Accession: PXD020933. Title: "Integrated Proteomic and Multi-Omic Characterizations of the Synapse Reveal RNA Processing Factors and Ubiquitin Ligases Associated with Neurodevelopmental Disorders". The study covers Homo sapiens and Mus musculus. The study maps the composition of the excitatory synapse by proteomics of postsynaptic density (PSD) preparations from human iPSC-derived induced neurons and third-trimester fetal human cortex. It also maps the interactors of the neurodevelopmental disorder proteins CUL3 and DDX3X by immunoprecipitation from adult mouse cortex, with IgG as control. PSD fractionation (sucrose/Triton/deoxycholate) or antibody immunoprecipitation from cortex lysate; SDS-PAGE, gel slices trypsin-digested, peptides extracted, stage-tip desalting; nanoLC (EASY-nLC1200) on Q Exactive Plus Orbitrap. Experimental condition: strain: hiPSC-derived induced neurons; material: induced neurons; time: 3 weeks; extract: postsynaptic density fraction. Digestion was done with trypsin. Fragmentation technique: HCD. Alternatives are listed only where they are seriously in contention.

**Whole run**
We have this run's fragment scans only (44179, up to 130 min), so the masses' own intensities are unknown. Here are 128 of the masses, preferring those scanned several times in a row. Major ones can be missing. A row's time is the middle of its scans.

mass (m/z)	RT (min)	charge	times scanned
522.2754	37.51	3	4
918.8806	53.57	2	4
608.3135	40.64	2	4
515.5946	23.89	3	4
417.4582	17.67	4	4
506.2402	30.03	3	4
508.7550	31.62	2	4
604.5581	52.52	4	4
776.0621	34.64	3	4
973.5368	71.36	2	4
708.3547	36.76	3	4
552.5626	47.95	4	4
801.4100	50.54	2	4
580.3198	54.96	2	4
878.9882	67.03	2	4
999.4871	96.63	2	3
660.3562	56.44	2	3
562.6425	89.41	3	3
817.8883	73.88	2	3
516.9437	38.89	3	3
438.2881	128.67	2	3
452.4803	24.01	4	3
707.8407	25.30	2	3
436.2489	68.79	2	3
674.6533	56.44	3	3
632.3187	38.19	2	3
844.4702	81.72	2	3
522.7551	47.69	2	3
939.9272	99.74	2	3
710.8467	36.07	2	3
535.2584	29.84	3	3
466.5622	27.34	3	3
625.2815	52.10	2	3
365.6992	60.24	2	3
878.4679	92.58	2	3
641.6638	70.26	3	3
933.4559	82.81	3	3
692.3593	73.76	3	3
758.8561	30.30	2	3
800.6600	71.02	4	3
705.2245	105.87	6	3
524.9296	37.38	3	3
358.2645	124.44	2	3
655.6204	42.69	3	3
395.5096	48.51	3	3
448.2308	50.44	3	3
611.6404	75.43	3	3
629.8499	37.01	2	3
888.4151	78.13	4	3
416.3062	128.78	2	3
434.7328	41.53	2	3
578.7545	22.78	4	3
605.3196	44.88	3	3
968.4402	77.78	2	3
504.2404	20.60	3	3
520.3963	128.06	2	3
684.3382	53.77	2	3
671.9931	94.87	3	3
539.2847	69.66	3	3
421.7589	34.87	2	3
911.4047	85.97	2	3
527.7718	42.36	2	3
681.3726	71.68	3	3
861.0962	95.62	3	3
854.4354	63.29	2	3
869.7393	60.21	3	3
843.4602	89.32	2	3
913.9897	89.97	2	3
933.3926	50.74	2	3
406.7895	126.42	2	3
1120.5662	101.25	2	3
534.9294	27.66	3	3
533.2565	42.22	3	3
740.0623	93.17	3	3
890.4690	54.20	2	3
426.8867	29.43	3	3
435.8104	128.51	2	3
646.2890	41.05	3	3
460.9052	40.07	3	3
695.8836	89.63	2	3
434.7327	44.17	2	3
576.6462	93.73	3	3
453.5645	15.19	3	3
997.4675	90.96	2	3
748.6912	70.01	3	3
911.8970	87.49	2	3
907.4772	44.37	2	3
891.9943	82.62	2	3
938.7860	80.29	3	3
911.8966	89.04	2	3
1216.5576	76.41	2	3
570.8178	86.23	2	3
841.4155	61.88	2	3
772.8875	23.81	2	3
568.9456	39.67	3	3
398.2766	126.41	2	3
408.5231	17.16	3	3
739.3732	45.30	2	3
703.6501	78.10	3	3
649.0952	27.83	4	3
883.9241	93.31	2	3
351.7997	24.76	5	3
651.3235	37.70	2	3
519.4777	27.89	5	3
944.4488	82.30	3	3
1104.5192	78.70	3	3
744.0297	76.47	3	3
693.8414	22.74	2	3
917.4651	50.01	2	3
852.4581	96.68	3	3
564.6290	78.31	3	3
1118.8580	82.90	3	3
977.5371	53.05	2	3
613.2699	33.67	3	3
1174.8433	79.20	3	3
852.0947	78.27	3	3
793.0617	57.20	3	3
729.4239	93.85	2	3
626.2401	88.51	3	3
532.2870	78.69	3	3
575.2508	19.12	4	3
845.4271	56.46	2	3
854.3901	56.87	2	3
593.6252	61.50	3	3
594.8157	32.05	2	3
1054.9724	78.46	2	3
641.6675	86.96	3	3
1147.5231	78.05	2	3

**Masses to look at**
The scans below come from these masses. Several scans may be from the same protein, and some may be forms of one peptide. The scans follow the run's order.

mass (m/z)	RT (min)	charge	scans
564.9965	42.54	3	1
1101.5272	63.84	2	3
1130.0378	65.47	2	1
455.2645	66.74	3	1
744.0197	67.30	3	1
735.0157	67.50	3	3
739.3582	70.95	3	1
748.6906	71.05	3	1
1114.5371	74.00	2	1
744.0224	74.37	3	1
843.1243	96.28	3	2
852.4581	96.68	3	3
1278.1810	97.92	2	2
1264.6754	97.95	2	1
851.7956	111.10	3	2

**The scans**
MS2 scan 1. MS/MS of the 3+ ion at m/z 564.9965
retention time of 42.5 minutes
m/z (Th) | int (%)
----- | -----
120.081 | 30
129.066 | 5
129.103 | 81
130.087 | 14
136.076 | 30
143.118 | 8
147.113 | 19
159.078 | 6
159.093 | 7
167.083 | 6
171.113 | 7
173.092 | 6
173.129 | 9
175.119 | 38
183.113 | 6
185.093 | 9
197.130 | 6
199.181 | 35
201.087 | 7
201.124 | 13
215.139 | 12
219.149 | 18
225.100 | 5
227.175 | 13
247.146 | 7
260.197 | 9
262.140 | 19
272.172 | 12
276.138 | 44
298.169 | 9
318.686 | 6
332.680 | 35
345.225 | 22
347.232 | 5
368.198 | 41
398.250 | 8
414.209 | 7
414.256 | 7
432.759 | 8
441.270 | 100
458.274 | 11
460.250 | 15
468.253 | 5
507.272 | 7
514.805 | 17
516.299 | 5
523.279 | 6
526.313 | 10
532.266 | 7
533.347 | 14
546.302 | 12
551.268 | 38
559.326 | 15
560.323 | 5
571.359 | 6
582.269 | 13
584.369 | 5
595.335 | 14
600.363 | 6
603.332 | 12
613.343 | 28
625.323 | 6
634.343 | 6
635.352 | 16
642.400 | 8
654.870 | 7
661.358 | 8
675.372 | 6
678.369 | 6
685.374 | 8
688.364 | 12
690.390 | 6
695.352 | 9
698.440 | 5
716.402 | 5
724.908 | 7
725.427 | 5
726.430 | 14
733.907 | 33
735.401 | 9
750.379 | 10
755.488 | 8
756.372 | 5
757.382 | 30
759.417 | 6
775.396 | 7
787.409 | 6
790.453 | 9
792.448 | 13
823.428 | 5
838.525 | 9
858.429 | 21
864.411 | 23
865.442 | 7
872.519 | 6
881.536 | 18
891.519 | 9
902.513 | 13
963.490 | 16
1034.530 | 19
First choice: ILSATTSKVSSTGLSLK
Match confidence: 0.99
Lower-ranked matches: none
Protein: Alpha-internexin (INA, Q16352)
Assignments: [(147.113, "y1"), (260.197, "y2"), (347.232, "y3"), (792.448, "y8"), (891.519, "y9"), (654.870, "y13 2+"), (690.390, "y14 2+"), (733.907, "y15 2+"), (790.453, "y16 2+"), (227.175, "b2"), (129.103, "y1-H2O"), (130.087, "y1-NH3"), (595.335, "y12-H2O 2+"), (724.908, "y15-H2O 2+"), (199.181, "a2"), (559.326, "precursor-NH3 3+")]

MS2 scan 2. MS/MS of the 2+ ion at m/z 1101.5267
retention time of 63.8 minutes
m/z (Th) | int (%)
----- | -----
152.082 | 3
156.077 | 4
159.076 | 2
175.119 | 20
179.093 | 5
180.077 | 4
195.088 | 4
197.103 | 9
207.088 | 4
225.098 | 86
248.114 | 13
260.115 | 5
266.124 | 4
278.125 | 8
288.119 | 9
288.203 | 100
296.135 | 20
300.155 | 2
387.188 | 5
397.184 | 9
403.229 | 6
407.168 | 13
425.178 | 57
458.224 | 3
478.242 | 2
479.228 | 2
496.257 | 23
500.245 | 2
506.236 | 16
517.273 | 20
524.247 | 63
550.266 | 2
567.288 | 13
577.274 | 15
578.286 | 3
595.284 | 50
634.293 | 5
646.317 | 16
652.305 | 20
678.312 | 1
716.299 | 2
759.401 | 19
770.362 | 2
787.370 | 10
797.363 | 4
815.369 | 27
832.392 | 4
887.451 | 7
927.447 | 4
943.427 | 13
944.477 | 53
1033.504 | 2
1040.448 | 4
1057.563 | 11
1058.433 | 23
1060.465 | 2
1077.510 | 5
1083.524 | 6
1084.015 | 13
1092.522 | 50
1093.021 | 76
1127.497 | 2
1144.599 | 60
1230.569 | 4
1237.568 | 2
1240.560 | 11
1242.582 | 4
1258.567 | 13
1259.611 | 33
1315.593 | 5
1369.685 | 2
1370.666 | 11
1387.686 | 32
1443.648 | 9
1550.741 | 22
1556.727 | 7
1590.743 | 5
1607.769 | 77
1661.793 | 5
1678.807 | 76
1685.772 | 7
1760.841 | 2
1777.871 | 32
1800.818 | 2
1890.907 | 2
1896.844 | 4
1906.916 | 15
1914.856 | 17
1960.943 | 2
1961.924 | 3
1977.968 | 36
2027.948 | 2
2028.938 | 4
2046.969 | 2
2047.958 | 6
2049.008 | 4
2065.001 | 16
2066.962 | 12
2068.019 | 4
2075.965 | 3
First choice: HSAEVAGYQDSIGQLENDLR
Match confidence: 0.99
Lower-ranked matches: none
Protein: Alpha-internexin (INA, Q16352)
Assignments: [(175.119, "y1"), (288.203, "y2"), (403.229, "y3"), (517.273, "y4"), (646.317, "y5"), (759.401, "y6"), (887.451, "y7"), (944.477, "y8"), (1057.563, "y9"), (1144.599, "y10"), (1259.611, "y11"), (1387.686, "y12"), (1550.741, "y13"), (1607.769, "y14"), (1678.807, "y15"), (1777.871, "y16"), (1906.916, "y17"), (1977.968, "y18"), (2065.001, "y19"), (225.098, "b2"), (296.135, "b3"), (425.178, "b4"), (524.247, "b5"), (595.284, "b6"), (652.305, "b7"), (815.369, "b8"), (943.427, "b9"), (1258.567, "b12"), (1315.593, "b13"), (1443.648, "b14"), (1556.727, "b15"), (1685.772, "b16"), (1914.856, "b18"), (2027.948, "b19"), (500.245, "y4-NH3"), (927.447, "y8-NH3"), (1369.685, "y12-H2O"), (1370.666, "y12-NH3"), (1590.743, "y14-NH3"), (1661.793, "y15-NH3"), (1760.841, "y16-NH3"), (1960.943, "y18-NH3"), (2046.969, "y19-H2O"), (2047.958, "y19-NH3"), (207.088, "b2-H2O"), (278.125, "b3-H2O"), (407.168, "b4-H2O"), (506.236, "b5-H2O"), (577.274, "b6-H2O"), (634.293, "b7-H2O"), (797.363, "b8-H2O"), (1040.448, "b10-H2O"), (1240.560, "b12-H2O"), (770.362, "b15-NH3 2+"), (1896.844, "b18-H2O"), (197.103, "a2"), (397.184, "a4"), (567.288, "a6"), (787.370, "a8"), (1230.569, "a12"), (1092.522, "precursor-H2O 2+"), (1093.021, "precursor-NH3 2+"), (159.076, "internal-SA"), (288.119, "internal-SAE"), (300.155, "internal-AEV"), (387.188, "internal-SAEV"), (2028.938, "b19 isotope")]

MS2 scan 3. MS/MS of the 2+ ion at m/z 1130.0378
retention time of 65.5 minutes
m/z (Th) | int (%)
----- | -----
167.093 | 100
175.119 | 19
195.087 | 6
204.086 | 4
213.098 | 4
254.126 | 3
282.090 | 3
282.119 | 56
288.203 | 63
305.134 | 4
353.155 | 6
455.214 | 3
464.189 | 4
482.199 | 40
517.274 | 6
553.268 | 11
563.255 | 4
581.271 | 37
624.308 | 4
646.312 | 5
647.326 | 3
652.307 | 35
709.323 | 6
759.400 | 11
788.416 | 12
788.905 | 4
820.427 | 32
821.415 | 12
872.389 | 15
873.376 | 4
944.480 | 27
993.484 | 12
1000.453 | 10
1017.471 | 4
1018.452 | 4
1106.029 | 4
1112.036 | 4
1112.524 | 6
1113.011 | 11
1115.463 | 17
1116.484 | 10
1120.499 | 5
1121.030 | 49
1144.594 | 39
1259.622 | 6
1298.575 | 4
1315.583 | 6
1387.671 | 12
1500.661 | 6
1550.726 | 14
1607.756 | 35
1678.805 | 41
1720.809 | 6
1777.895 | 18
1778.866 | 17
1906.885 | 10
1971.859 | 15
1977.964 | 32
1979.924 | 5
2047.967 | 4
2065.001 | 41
Relative to scan 2, the neutral mass is about 57.02 Da heavier. Recurring here: scan 2's y12, y13, y14, y15, y16, y17, y18 and y19. Shifted by that mass: scan 2's b2 to 282.119, b3 to 353.155, b4 to 482.199, b5 to 581.271, b6 to 652.307.
First choice: H[Carbamidomethyl]SAEVAGYQDSIGQLENDLR
Match confidence: 0.80
Lower-ranked matches: [Carbamidomethyl]-HSAEVAGYQDSIGQLENDLR 0.10
Protein: Alpha-internexin (INA, Q16352)
Assignments for the first candidate: [(175.119, "y1"), (288.203, "y2"), (517.274, "y4"), (646.312, "y5"), (759.400, "y6"), (944.480, "y8"), (1144.594, "y10"), (1259.622, "y11"), (1387.671, "y12"), (1550.726, "y13"), (1607.756, "y14"), (1678.805, "y15"), (1777.895, "y16"), (1906.885, "y17"), (1977.964, "y18"), (2065.001, "y19"), (282.119, "b2"), (353.155, "b3"), (482.199, "b4"), (581.271, "b5"), (652.307, "b6"), (709.323, "b7"), (872.389, "b8"), (1000.453, "b9"), (1115.463, "b10"), (1315.583, "b12"), (1500.661, "b14"), (1971.859, "b18"), (2047.967, "y19-NH3"), (464.189, "b4-H2O"), (563.255, "b5-H2O"), (1298.575, "b12-NH3"), (167.093, "a1"), (254.126, "a2"), (624.308, "a6"), (1121.030, "precursor-H2O 2+")]

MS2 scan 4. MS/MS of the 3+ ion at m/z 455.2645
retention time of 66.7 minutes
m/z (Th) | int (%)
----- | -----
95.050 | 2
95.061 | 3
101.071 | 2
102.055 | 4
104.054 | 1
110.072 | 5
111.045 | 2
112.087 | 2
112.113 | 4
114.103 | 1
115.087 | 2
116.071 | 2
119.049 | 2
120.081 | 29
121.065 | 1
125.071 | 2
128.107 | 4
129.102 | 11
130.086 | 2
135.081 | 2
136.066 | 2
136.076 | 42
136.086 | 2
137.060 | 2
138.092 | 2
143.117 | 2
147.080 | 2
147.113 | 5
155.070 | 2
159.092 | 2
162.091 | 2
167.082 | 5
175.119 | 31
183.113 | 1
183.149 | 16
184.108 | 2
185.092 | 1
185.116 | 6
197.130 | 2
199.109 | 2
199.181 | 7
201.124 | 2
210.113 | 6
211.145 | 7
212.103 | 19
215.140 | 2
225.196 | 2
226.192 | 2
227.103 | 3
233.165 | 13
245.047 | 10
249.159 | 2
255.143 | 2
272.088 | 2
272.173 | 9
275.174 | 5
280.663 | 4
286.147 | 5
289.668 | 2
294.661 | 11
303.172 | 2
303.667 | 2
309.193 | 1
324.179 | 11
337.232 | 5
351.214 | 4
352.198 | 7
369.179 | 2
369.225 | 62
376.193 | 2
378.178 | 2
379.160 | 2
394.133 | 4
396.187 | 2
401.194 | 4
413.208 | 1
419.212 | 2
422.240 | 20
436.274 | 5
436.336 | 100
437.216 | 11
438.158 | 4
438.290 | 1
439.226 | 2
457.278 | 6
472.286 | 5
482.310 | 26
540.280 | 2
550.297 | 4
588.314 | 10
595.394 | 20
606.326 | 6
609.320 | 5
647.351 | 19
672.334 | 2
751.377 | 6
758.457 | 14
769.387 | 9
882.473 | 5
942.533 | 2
First choice: PLPNPSYLLPPR
Match confidence: 0.99
Lower-ranked matches: none
Protein: Alpha-internexin (INA, Q16352)
Assignments: [(175.119, "y1"), (272.173, "y2"), (369.225, "y3"), (185.116, "y3 2+"), (482.310, "y4"), (595.394, "y5"), (758.457, "y6"), (211.145, "b2"), (422.240, "b4"), (606.326, "b6"), (769.387, "b7"), (882.473, "b8"), (255.143, "y2-NH3"), (351.214, "y3-H2O"), (352.198, "y3-NH3"), (588.314, "b6-H2O"), (751.377, "b7-H2O"), (183.149, "a2"), (167.082, "internal-PS-H2O"), (184.108, "internal-PN-CO"), (185.092, "internal-PS"), (212.103, "internal-PN"), (396.187, "internal-PNPS"), (672.334, "internal-PNPSYL"), (112.087, "R-NH3 immonium"), (136.076, "Y immonium")]

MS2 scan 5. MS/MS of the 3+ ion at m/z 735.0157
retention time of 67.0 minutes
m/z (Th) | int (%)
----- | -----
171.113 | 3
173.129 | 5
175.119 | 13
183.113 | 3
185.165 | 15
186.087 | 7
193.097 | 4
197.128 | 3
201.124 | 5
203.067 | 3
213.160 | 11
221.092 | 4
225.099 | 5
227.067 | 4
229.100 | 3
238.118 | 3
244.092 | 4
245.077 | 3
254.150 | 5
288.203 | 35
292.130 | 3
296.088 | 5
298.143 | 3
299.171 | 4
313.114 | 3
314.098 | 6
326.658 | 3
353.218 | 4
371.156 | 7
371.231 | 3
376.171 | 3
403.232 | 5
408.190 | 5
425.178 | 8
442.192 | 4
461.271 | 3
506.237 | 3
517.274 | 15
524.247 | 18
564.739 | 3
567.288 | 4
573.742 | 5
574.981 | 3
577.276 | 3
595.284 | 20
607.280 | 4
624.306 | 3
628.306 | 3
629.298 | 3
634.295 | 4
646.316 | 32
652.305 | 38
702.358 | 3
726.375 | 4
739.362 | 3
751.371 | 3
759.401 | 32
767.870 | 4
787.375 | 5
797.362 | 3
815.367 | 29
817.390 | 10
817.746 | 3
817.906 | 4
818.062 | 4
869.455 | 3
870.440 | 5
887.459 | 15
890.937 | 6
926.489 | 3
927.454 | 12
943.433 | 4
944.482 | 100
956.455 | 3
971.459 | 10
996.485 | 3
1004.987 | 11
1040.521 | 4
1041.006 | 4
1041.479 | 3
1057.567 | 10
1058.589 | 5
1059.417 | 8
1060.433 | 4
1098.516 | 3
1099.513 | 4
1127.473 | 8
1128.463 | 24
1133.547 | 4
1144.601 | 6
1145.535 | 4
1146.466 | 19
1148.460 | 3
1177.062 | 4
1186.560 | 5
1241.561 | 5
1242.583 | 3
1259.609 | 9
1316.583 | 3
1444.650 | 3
Against scan 2, the neutral mass is about 0.99 Da heavier. Recurring here: that scan's y4, y5, y6, y7, y8, y9, y10 and y11. Shifted by that mass: scan 2's b13 to 1316.583, b14 to 1444.650.
First choice: HSAEVAGYQ[Deamidated]DSIGQLENDLR
Match confidence: 0.95
Lower-ranked matches: none
Protein: Alpha-internexin (INA, Q16352)
Assignments: [(175.119, "y1"), (288.203, "y2"), (403.232, "y3"), (517.274, "y4"), (646.316, "y5"), (759.401, "y6"), (887.459, "y7"), (944.482, "y8"), (1057.567, "y9"), (1144.601, "y10"), (1259.609, "y11"), (225.099, "b2"), (425.178, "b4"), (524.247, "b5"), (595.284, "b6"), (298.143, "b6 2+"), (652.305, "b7"), (326.658, "b7 2+"), (815.367, "b8"), (408.190, "b8 2+"), (1146.466, "b11"), (573.742, "b11 2+"), (1316.583, "b13"), (1444.650, "b14"), (628.306, "y5-H2O"), (629.298, "y5-NH3"), (869.455, "y7-H2O"), (870.440, "y7-NH3"), (927.454, "y8-NH3"), (1040.521, "y9-NH3"), (1242.583, "y11-NH3"), (767.870, "y13-NH3 2+"), (506.237, "b5-H2O"), (577.276, "b6-H2O"), (634.295, "b7-H2O"), (797.362, "b8-H2O"), (1128.463, "b11-H2O"), (564.739, "b11-H2O 2+"), (1241.561, "b12-H2O"), (567.288, "a6"), (787.375, "a8"), (171.113, "internal-VA"), (173.129, "internal-SI-CO"), (183.113, "internal-SI-H2O"), (186.087, "internal-GQ"), (193.097, "internal-GY-CO"), (201.124, "internal-SI"), (203.067, "internal-DS"), (221.092, "internal-GY"), (244.092, "internal-EN"), (245.077, "internal-Q[Deamidated]D"), (292.130, "internal-AGY"), (299.171, "internal-IGQ")]

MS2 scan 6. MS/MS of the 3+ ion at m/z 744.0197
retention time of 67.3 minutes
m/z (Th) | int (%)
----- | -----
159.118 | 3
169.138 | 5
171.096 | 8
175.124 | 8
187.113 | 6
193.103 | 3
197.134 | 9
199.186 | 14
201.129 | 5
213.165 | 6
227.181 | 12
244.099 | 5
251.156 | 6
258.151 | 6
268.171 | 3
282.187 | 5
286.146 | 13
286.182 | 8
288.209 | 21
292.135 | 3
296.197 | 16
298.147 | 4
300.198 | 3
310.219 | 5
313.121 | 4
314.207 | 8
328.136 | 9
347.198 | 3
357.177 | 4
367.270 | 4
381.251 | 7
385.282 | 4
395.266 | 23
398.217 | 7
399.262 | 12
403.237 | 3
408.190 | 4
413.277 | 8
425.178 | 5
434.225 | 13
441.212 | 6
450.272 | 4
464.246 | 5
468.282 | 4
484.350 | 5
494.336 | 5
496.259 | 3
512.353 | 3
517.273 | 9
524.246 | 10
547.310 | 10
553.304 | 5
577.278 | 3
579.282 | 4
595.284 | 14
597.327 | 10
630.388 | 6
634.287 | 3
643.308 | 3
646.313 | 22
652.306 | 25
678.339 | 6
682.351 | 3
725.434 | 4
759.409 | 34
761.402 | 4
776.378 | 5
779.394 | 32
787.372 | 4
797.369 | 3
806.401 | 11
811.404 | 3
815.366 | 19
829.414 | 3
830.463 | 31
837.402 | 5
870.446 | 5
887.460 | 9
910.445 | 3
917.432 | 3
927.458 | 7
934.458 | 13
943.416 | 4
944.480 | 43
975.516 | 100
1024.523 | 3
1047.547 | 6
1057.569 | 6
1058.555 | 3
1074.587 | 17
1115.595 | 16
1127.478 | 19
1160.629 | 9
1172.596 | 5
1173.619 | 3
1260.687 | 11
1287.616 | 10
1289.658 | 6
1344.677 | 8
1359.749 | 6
Compared with scan 2, the neutral mass is about 28.00 Da heavier. The peaks in common include scan 2's b9, y3, y4, y5, y6, y7, y8 and y9. Moved by the same mass: scan 2's y10 to 1172.596, y11 to 1287.616.
First choice: HSAEVAGYQDS[Formyl]IGQLENDLR
Match confidence: 0.90
Lower-ranked matches: none
Protein: Alpha-internexin (INA, Q16352)
Assignments: [(403.237, "y3"), (517.273, "y4"), (646.313, "y5"), (759.409, "y6"), (887.460, "y7"), (944.480, "y8"), (1057.569, "y9"), (1172.596, "y10"), (1287.616, "y11"), (425.178, "b4"), (524.246, "b5"), (595.284, "b6"), (298.147, "b6 2+"), (652.306, "b7"), (815.366, "b8"), (408.190, "b8 2+"), (943.416, "b9"), (870.446, "y7-NH3"), (927.458, "y8-NH3"), (577.278, "b6-H2O"), (634.287, "b7-H2O"), (797.369, "b8-H2O"), (787.372, "a8"), (357.177, "internal-LEN")]

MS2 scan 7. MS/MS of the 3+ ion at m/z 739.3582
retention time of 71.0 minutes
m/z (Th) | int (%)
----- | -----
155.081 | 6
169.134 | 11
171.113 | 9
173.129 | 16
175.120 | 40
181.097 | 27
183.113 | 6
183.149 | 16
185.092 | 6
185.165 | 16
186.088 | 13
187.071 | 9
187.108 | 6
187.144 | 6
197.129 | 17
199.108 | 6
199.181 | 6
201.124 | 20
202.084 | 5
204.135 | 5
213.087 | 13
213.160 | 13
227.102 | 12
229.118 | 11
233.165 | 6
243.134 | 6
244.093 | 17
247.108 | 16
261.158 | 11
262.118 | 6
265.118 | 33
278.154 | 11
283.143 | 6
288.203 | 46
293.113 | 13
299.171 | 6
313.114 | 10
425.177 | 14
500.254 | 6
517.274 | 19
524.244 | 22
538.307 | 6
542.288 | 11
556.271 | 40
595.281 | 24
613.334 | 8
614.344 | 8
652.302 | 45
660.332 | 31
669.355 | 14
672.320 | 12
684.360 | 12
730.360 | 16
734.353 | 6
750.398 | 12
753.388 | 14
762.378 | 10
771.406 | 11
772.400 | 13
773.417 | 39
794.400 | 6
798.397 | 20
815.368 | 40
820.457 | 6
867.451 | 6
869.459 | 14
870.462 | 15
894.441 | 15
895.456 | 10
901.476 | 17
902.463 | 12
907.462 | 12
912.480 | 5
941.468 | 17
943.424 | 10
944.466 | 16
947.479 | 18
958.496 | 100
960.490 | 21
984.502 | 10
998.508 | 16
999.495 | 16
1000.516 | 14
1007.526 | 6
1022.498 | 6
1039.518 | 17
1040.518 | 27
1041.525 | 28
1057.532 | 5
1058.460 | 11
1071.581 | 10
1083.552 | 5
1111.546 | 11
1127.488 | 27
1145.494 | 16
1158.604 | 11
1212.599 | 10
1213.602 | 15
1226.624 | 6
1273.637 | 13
Against scan 2, this peptide measures about 14.01 Da heavier. Shared peaks include that scan's b5, b6, b7, b8, b9, y1, y2 and y4. Shifted by that mass: that scan's y5 to 660.332, y6 to 773.417, y7 to 901.476, y8 to 958.496, y9 to 1071.581.
First choice: HSAEVAGYQDSIGQLE[Methyl]NDLR
Match confidence: 0.90
Lower-ranked matches: none
Protein: Alpha-internexin (INA, Q16352)
Assignments: [(175.120, "y1"), (288.203, "y2"), (517.274, "y4"), (660.332, "y5"), (773.417, "y6"), (901.476, "y7"), (958.496, "y8"), (1071.581, "y9"), (1158.604, "y10"), (1273.637, "y11"), (425.177, "b4"), (524.244, "b5"), (595.281, "b6"), (652.302, "b7"), (815.368, "b8"), (943.424, "b9"), (1058.460, "b10"), (1145.494, "b11"), (500.254, "y4-NH3"), (941.468, "y8-NH3"), (1127.488, "b11-H2O"), (299.171, "internal-IGQ")]

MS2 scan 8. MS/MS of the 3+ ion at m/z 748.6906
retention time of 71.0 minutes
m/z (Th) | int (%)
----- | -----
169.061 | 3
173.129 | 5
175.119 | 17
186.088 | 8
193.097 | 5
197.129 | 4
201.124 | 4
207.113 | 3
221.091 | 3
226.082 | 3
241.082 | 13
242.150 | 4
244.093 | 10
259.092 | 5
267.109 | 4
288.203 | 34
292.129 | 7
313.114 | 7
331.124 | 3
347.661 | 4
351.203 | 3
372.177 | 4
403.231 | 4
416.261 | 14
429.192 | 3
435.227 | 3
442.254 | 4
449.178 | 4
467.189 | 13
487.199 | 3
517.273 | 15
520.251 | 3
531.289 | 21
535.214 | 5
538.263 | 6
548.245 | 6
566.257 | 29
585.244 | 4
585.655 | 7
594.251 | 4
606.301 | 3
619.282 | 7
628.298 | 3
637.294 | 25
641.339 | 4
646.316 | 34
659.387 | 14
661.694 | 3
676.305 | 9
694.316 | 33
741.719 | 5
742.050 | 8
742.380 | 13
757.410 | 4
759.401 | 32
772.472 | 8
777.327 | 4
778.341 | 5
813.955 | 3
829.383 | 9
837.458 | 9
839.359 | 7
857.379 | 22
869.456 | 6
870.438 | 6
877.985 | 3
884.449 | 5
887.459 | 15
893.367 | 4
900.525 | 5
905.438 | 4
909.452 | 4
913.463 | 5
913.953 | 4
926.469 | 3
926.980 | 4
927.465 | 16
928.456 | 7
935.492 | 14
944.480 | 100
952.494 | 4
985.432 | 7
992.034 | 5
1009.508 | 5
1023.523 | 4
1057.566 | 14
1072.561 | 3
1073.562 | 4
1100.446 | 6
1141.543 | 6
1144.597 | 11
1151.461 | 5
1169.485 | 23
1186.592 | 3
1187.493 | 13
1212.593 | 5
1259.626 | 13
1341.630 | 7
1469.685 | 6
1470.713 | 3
Relative to scan 2, the neutral mass is about 42.01 Da heavier. Recurring here: that scan's y4, y5, y6, y7, y8, y9, y10 and y11. Shifted by that mass: that scan's b2 to 267.109, b4 to 467.189, b5 to 566.257, b6 to 637.294, b7 to 694.316.
First choice: [Acetyl]-HSAEVAGYQDSIGQLENDLR
Match confidence: 0.85
Lower-ranked matches: something else 0.15
Protein: Alpha-internexin (INA, Q16352)
Assignments: [(175.119, "y1"), (288.203, "y2"), (403.231, "y3"), (517.273, "y4"), (646.316, "y5"), (759.401, "y6"), (887.459, "y7"), (944.480, "y8"), (1057.566, "y9"), (1144.597, "y10"), (1259.626, "y11"), (267.109, "b2"), (467.189, "b4"), (566.257, "b5"), (637.294, "b6"), (694.316, "b7"), (347.661, "b7 2+"), (857.379, "b8"), (429.192, "b8 2+"), (985.432, "b9"), (1187.493, "b11"), (594.251, "b11 2+"), (742.380, "y6-NH3"), (869.456, "y7-H2O"), (870.438, "y7-NH3"), (435.227, "y7-H2O 2+"), (926.469, "y8-H2O"), (449.178, "b4-H2O"), (548.245, "b5-H2O"), (619.282, "b6-H2O"), (676.305, "b7-H2O"), (1169.485, "b11-H2O"), (585.244, "b11-H2O 2+"), (538.263, "a5"), (829.383, "a8"), (173.129, "internal-SI-CO"), (186.088, "internal-GQ"), (193.097, "internal-GY-CO"), (201.124, "internal-SI"), (221.091, "internal-GY"), (242.150, "internal-QL"), (244.093, "internal-QD"), (292.129, "internal-YQ"), (313.114, "internal-QDS-H2O"), (331.124, "internal-QDS")]

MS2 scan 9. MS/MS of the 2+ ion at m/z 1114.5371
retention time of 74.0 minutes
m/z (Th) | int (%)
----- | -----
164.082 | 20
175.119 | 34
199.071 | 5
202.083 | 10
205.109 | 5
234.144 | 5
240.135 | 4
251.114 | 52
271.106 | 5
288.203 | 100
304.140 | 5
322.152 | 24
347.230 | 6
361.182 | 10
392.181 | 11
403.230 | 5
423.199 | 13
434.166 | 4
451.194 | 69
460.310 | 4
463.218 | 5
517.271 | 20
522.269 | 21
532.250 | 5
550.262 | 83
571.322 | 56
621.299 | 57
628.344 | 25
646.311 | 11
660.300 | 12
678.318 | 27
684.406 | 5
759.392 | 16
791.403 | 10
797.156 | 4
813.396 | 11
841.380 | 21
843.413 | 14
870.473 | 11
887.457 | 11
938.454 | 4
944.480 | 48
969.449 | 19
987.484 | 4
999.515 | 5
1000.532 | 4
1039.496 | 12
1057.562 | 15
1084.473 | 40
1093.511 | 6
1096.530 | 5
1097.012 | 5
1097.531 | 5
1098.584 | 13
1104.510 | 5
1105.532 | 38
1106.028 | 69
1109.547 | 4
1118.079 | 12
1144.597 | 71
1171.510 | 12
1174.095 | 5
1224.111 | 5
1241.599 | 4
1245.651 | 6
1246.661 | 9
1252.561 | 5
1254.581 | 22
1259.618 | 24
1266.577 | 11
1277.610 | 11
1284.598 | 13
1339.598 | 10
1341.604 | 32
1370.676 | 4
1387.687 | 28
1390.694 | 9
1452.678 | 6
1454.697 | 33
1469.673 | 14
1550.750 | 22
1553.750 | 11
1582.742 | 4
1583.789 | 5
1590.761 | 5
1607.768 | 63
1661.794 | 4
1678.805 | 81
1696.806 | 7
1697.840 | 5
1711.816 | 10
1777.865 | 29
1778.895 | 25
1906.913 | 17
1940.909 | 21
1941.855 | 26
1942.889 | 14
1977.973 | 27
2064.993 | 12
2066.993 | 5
Compared with scan 2, this peptide measures about 26.02 Da heavier. Recurring here: that scan's y12, y13, y14, y15, y16, y17, y18 and y19. Shifted by that mass: that scan's b2 to 251.114, b3 to 322.152, b4 to 451.194, b5 to 550.262, b6 to 621.299.
First choice: [Delta:H(2)C(2)]-HSAEVAGYQDSIGQLENDLR
Match confidence: 0.85
Lower-ranked matches: something else 0.15
Protein: Alpha-internexin (INA, Q16352)
Assignments: [(175.119, "y1"), (288.203, "y2"), (403.230, "y3"), (517.271, "y4"), (646.311, "y5"), (759.392, "y6"), (887.457, "y7"), (944.480, "y8"), (1057.562, "y9"), (1144.597, "y10"), (1259.618, "y11"), (1387.687, "y12"), (1550.750, "y13"), (1607.768, "y14"), (1678.805, "y15"), (1777.865, "y16"), (1906.913, "y17"), (1977.973, "y18"), (2064.993, "y19"), (164.082, "b1"), (251.114, "b2"), (322.152, "b3"), (451.194, "b4"), (550.262, "b5"), (621.299, "b6"), (678.318, "b7"), (841.380, "b8"), (969.449, "b9"), (1084.473, "b10"), (1171.510, "b11"), (1284.598, "b12"), (1341.604, "b13"), (1469.673, "b14"), (1582.742, "b15"), (1711.816, "b16"), (1241.599, "y11-H2O"), (1370.676, "y12-NH3"), (1590.761, "y14-NH3"), (1661.794, "y15-NH3"), (304.140, "b3-H2O"), (532.250, "b5-H2O"), (660.300, "b7-H2O"), (1266.577, "b12-H2O"), (423.199, "a4"), (522.269, "a5"), (1105.532, "precursor-H2O 2+"), (1106.028, "precursor-NH3 2+")]

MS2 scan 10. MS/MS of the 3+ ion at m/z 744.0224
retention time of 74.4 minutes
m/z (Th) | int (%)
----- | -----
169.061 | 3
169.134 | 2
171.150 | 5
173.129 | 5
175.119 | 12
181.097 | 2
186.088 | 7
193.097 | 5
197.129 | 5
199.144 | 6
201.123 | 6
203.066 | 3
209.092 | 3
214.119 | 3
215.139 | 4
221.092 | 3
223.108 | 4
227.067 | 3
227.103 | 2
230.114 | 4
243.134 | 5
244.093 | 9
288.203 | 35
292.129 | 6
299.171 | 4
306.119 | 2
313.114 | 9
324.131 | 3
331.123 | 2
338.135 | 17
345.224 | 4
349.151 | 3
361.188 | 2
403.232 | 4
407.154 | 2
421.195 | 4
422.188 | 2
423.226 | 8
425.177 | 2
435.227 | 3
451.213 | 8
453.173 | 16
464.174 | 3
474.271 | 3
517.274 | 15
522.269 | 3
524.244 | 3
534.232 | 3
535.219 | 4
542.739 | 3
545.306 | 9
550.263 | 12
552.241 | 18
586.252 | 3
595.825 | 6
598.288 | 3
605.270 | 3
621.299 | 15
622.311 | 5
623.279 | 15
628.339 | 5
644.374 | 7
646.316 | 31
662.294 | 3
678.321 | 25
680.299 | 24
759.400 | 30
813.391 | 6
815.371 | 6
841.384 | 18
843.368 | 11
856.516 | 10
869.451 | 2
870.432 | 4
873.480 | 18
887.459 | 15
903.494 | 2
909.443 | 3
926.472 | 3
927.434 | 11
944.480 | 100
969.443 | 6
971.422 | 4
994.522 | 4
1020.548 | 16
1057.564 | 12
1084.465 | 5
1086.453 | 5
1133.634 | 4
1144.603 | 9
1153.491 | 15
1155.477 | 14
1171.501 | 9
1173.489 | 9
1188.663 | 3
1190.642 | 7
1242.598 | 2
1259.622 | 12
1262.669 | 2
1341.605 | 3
Same precursor as scan 6, but 7 min later. A modification may sit on another residue here, which would move the fragments between the two sites. The peaks in common include that scan's y3, y4, y5, y6, y7, y8 and y9.
First choice: [Formyl]-HSAEVAGYQDSIGQLENDLR
Match confidence: 0.75
Lower-ranked matches: HS[Formyl]AEVAGYQDSIGQLENDLR 0.10
Protein: Alpha-internexin (INA, Q16352)
Assignments for the first candidate: [(175.119, "y1"), (288.203, "y2"), (403.232, "y3"), (517.274, "y4"), (646.316, "y5"), (759.400, "y6"), (887.459, "y7"), (944.480, "y8"), (1057.564, "y9"), (1144.603, "y10"), (1259.622, "y11"), (324.131, "b3"), (453.173, "b4"), (552.241, "b5"), (623.279, "b6"), (680.299, "b7"), (843.368, "b8"), (422.188, "b8 2+"), (971.422, "b9"), (1086.453, "b10"), (1173.489, "b11"), (869.451, "y7-H2O"), (870.432, "y7-NH3"), (435.227, "y7-H2O 2+"), (926.472, "y8-H2O"), (1242.598, "y11-NH3"), (306.119, "b3-H2O"), (534.232, "b5-H2O"), (605.270, "b6-H2O"), (662.294, "b7-H2O"), (535.219, "b10-NH3 2+"), (1155.477, "b11-H2O"), (425.177, "a4"), (524.244, "a5"), (815.371, "a8"), (173.129, "internal-SI-CO"), (186.088, "internal-GQ"), (193.097, "internal-GY-CO"), (201.123, "internal-SI"), (203.066, "internal-DS"), (215.139, "internal-LE-CO"), (221.092, "internal-GY"), (243.134, "internal-LE"), (244.093, "internal-QD"), (292.129, "internal-YQ"), (299.171, "internal-IGQ"), (313.114, "internal-QDS-H2O"), (331.123, "internal-QDS"), (349.151, "internal-GYQ"), (407.154, "internal-YQD"), (464.174, "internal-GYQD")]

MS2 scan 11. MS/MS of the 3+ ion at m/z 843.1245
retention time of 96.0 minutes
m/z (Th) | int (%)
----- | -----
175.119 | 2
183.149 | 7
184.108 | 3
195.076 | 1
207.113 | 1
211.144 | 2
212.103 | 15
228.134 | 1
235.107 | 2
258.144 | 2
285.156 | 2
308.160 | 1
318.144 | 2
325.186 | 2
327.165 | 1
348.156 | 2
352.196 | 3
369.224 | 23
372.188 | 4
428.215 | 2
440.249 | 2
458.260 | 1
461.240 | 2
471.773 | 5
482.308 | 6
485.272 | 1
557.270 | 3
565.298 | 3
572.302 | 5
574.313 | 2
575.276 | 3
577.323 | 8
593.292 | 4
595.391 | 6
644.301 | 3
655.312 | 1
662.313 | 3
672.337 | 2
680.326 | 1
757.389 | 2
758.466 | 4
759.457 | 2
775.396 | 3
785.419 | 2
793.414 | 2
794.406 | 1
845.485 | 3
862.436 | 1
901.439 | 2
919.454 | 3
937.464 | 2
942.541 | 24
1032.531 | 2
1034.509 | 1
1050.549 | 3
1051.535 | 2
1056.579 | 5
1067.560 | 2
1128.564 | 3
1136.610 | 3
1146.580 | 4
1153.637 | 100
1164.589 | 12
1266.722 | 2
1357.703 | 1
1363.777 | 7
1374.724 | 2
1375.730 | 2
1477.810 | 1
Relative to scan 4, the neutral mass is about 1163.58 Da heavier. Shared peaks include that scan's y1, y3, y4 and y5. Shifted by that mass: that scan's b2 to 1374.724 (b14 here).
First choice: FSTSGLSISGLNPLPNPSYLLPPR
Match confidence: 0.99
Lower-ranked matches: none
Protein: Alpha-internexin (INA, Q16352)
Assignments: [(175.119, "y1"), (369.224, "y3"), (482.308, "y4"), (595.391, "y5"), (845.485, "y7"), (942.541, "y8"), (471.773, "y8 2+"), (1056.579, "y9"), (1153.637, "y10"), (577.323, "y10 2+"), (1266.722, "y11"), (1363.777, "y12"), (1477.810, "y13"), (235.107, "b2"), (593.292, "b6"), (680.326, "b7"), (793.414, "b8"), (937.464, "b10"), (1050.549, "b11"), (1164.589, "b12"), (1374.724, "b14"), (352.196, "y3-NH3"), (1136.610, "y10-NH3"), (318.144, "b3-H2O"), (575.276, "b6-H2O"), (662.313, "b7-H2O"), (775.396, "b8-H2O"), (862.436, "b9-H2O"), (919.454, "b10-H2O"), (1032.531, "b11-H2O"), (1146.580, "b12-H2O"), (1357.703, "b14-NH3"), (207.113, "a2"), (308.160, "a3"), (565.298, "a6"), (183.149, "internal-PL-CO"), (184.108, "internal-NP-CO"), (211.144, "internal-PL"), (212.103, "internal-NP"), (228.134, "internal-LN"), (258.144, "internal-SGL"), (285.156, "internal-GLN"), (325.186, "internal-LNP"), (348.156, "internal-PSY"), (372.188, "internal-SGLN"), (461.240, "internal-PSYL"), (672.337, "internal-PNPSYL"), (1375.730, "b14 isotope")]

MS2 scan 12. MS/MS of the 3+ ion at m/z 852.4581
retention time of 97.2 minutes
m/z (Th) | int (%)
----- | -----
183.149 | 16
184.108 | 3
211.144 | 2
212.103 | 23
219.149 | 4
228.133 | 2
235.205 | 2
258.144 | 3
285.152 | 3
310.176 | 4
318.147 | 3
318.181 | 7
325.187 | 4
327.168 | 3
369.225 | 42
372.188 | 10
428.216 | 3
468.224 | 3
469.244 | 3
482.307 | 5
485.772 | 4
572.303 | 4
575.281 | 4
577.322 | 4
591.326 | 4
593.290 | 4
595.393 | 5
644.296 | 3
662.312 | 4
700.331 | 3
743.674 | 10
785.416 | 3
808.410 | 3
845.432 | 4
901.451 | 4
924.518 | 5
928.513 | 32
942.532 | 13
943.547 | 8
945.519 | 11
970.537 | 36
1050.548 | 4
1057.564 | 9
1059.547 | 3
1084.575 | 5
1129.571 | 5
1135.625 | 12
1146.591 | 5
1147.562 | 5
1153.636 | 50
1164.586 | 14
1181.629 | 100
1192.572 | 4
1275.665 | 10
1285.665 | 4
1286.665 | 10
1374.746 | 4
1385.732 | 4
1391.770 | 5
First choice: FSTSGLSISGLNPLPNPS[Formyl]YLLPPR
Match confidence: 0.40
Lower-ranked matches: something else 0.60
Protein: Alpha-internexin (INA, Q16352), if the peptide is right
Assignments: [(369.225, "y3"), (482.307, "y4"), (595.393, "y5"), (970.537, "y8"), (485.772, "y8 2+"), (1084.575, "y9"), (1181.629, "y10"), (591.326, "y10 2+"), (1391.770, "y12"), (593.290, "b6"), (1050.548, "b11"), (1164.586, "b12"), (1374.746, "b14"), (318.147, "b3-H2O"), (575.281, "b6-H2O"), (662.312, "b7-H2O"), (1146.591, "b12-H2O"), (1147.562, "b12-NH3"), (183.149, "internal-PL-CO"), (184.108, "internal-NP-CO"), (211.144, "internal-PL"), (212.103, "internal-NP"), (228.133, "internal-LN"), (258.144, "internal-SGL"), (325.187, "internal-LNP"), (372.188, "internal-SGLN"), (700.331, "internal-PNPS[Formyl]YL")]

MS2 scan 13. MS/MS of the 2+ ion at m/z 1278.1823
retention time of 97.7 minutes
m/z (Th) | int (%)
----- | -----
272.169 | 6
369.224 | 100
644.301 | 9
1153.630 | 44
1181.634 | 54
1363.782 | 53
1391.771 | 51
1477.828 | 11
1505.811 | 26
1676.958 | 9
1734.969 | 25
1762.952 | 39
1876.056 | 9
First choice: FSTSGLSISGLNPLPNPS[Formyl]YLLPPR
Match confidence: 0.35
Lower-ranked matches: something else 0.65
Protein: Alpha-internexin (INA, Q16352), if the peptide is right
Assignments: [(272.169, "y2"), (369.224, "y3"), (1181.634, "y10"), (1391.771, "y12"), (1505.811, "y13"), (1762.952, "y16"), (1876.056, "y17")]

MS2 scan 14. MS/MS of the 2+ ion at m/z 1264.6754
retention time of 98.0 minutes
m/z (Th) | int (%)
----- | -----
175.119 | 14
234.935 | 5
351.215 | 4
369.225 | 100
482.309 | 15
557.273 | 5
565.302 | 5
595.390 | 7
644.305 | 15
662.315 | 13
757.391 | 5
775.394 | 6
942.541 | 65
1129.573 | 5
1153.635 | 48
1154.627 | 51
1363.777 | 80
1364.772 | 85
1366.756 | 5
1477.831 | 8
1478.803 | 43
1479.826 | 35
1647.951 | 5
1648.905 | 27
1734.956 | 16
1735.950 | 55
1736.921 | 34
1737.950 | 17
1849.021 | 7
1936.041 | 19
Relative to scan 11, this peptide measures about 0.98 Da heavier. The peaks in common include scan 11's y1, y3, y4, y5, y8, y10 and y12. Moved by the same mass: that scan's y13 to 1478.803.
First choice: FSTSGLSISGLN[Deamidated]PLPNPSYLLPPR
Match confidence: 0.75
Lower-ranked matches: FSTSGLSISGLNPLPN[Deamidated]PSYLLPPR 0.20
Protein: Alpha-internexin (INA, Q16352)
Assignments for the first candidate: [(175.119, "y1"), (369.225, "y3"), (482.309, "y4"), (595.390, "y5"), (942.541, "y8"), (1153.635, "y10"), (1363.777, "y12"), (1478.803, "y13"), (1648.905, "y15"), (1735.950, "y16"), (1849.021, "y17"), (1936.041, "y18"), (351.215, "y3-H2O"), (662.315, "b7-H2O"), (775.394, "b8-H2O"), (1364.772, "y12 isotope")]

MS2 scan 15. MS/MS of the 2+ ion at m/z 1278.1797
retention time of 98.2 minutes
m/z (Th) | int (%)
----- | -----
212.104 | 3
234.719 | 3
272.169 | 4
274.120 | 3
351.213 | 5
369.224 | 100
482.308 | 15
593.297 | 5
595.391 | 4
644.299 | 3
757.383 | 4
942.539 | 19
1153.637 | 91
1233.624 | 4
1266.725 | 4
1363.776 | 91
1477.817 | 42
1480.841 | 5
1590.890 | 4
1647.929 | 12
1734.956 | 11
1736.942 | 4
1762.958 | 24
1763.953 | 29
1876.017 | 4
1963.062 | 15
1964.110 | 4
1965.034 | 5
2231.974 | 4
Against scan 11, the neutral mass is about 27.99 Da heavier. Recurring here: that scan's y3, y4, y5, y8, y10, y11, y12 and y13.
First choice: FSTSGLSIS[Formyl]GLNPLPNPSYLLPPR
Match confidence: 0.80
Lower-ranked matches: FSTSGLS[Formyl]ISGLNPLPNPSYLLPPR 0.10
Protein: Alpha-internexin (INA, Q16352)
Assignments for the first candidate: [(272.169, "y2"), (369.224, "y3"), (482.308, "y4"), (595.391, "y5"), (942.539, "y8"), (1153.637, "y10"), (1266.725, "y11"), (1363.776, "y12"), (1477.817, "y13"), (1590.890, "y14"), (1647.929, "y15"), (1762.958, "y16"), (1876.017, "y17"), (1963.062, "y18"), (593.297, "b6"), (351.213, "y3-H2O"), (212.104, "internal-NP"), (1763.953, "y16 isotope")]

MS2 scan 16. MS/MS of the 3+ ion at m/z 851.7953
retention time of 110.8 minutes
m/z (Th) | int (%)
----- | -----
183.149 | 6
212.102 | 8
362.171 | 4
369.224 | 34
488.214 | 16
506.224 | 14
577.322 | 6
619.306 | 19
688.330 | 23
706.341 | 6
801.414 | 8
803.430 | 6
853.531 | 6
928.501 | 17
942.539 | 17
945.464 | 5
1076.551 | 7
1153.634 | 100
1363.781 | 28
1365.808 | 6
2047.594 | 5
First choice: [Delta:H(2)C(2)]-FSTSGLSISGLNPLPNPSYLLPPR
Match confidence: 0.40
Lower-ranked matches: something else 0.60
Protein: Alpha-internexin (INA, Q16352), if the peptide is right
Assignments: [(369.224, "y3"), (942.539, "y8"), (1153.634, "y10"), (577.322, "y10 2+"), (1363.781, "y12"), (362.171, "b3"), (506.224, "b5"), (619.306, "b6"), (706.341, "b7"), (488.214, "b5-H2O"), (688.330, "b7-H2O"), (801.414, "b8-H2O"), (945.464, "b10-H2O"), (212.102, "internal-NP")]

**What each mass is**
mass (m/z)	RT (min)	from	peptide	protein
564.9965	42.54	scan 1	ILSATTSKVSSTGLSLK	INA
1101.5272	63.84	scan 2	HSAEVAGYQDSIGQLENDLR	INA
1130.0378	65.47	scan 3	H[Carbamidomethyl]SAEVAGYQDSIGQLENDLR (site uncertain)	INA
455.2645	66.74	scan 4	PLPNPSYLLPPR	INA
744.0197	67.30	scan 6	HSAEVAGYQDS[Formyl]IGQLENDLR	INA
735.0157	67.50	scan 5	HSAEVAGYQ[Deamidated]DSIGQLENDLR	INA
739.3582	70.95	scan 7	HSAEVAGYQDSIGQLE[Methyl]NDLR	INA
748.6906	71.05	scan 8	[Acetyl]-HSAEVAGYQDSIGQLENDLR	INA
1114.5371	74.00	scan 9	[Delta:H(2)C(2)]-HSAEVAGYQDSIGQLENDLR	INA
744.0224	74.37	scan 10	[Formyl]-HSAEVAGYQDSIGQLENDLR (site uncertain)	INA
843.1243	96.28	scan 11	FSTSGLSISGLNPLPNPSYLLPPR	INA
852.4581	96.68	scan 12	FSTSGLSISGLNPLPNPS[Formyl]YLLPPR (only a guess)	INA, if the peptide is right
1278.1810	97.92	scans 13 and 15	FSTSGLSIS[Formyl]GLNPLPNPSYLLPPR (site uncertain)	INA
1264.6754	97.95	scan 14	FSTSGLSISGLN[Deamidated]PLPNPSYLLPPR (site uncertain)	INA
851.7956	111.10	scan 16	[Delta:H(2)C(2)]-FSTSGLSISGLNPLPNPSYLLPPR (only a guess)	INA, if the peptide is right

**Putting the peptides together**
- Scans 1, 2, 3, 4, 5, 6, 7, 8, 9, 10, 11, 14 and 15: 4 peptides of Alpha-internexin (INA, Q16352). These scans cover residues 347-366 and 407-447 of its 499 residues. Scans 12, 13 and 16 may belong here too.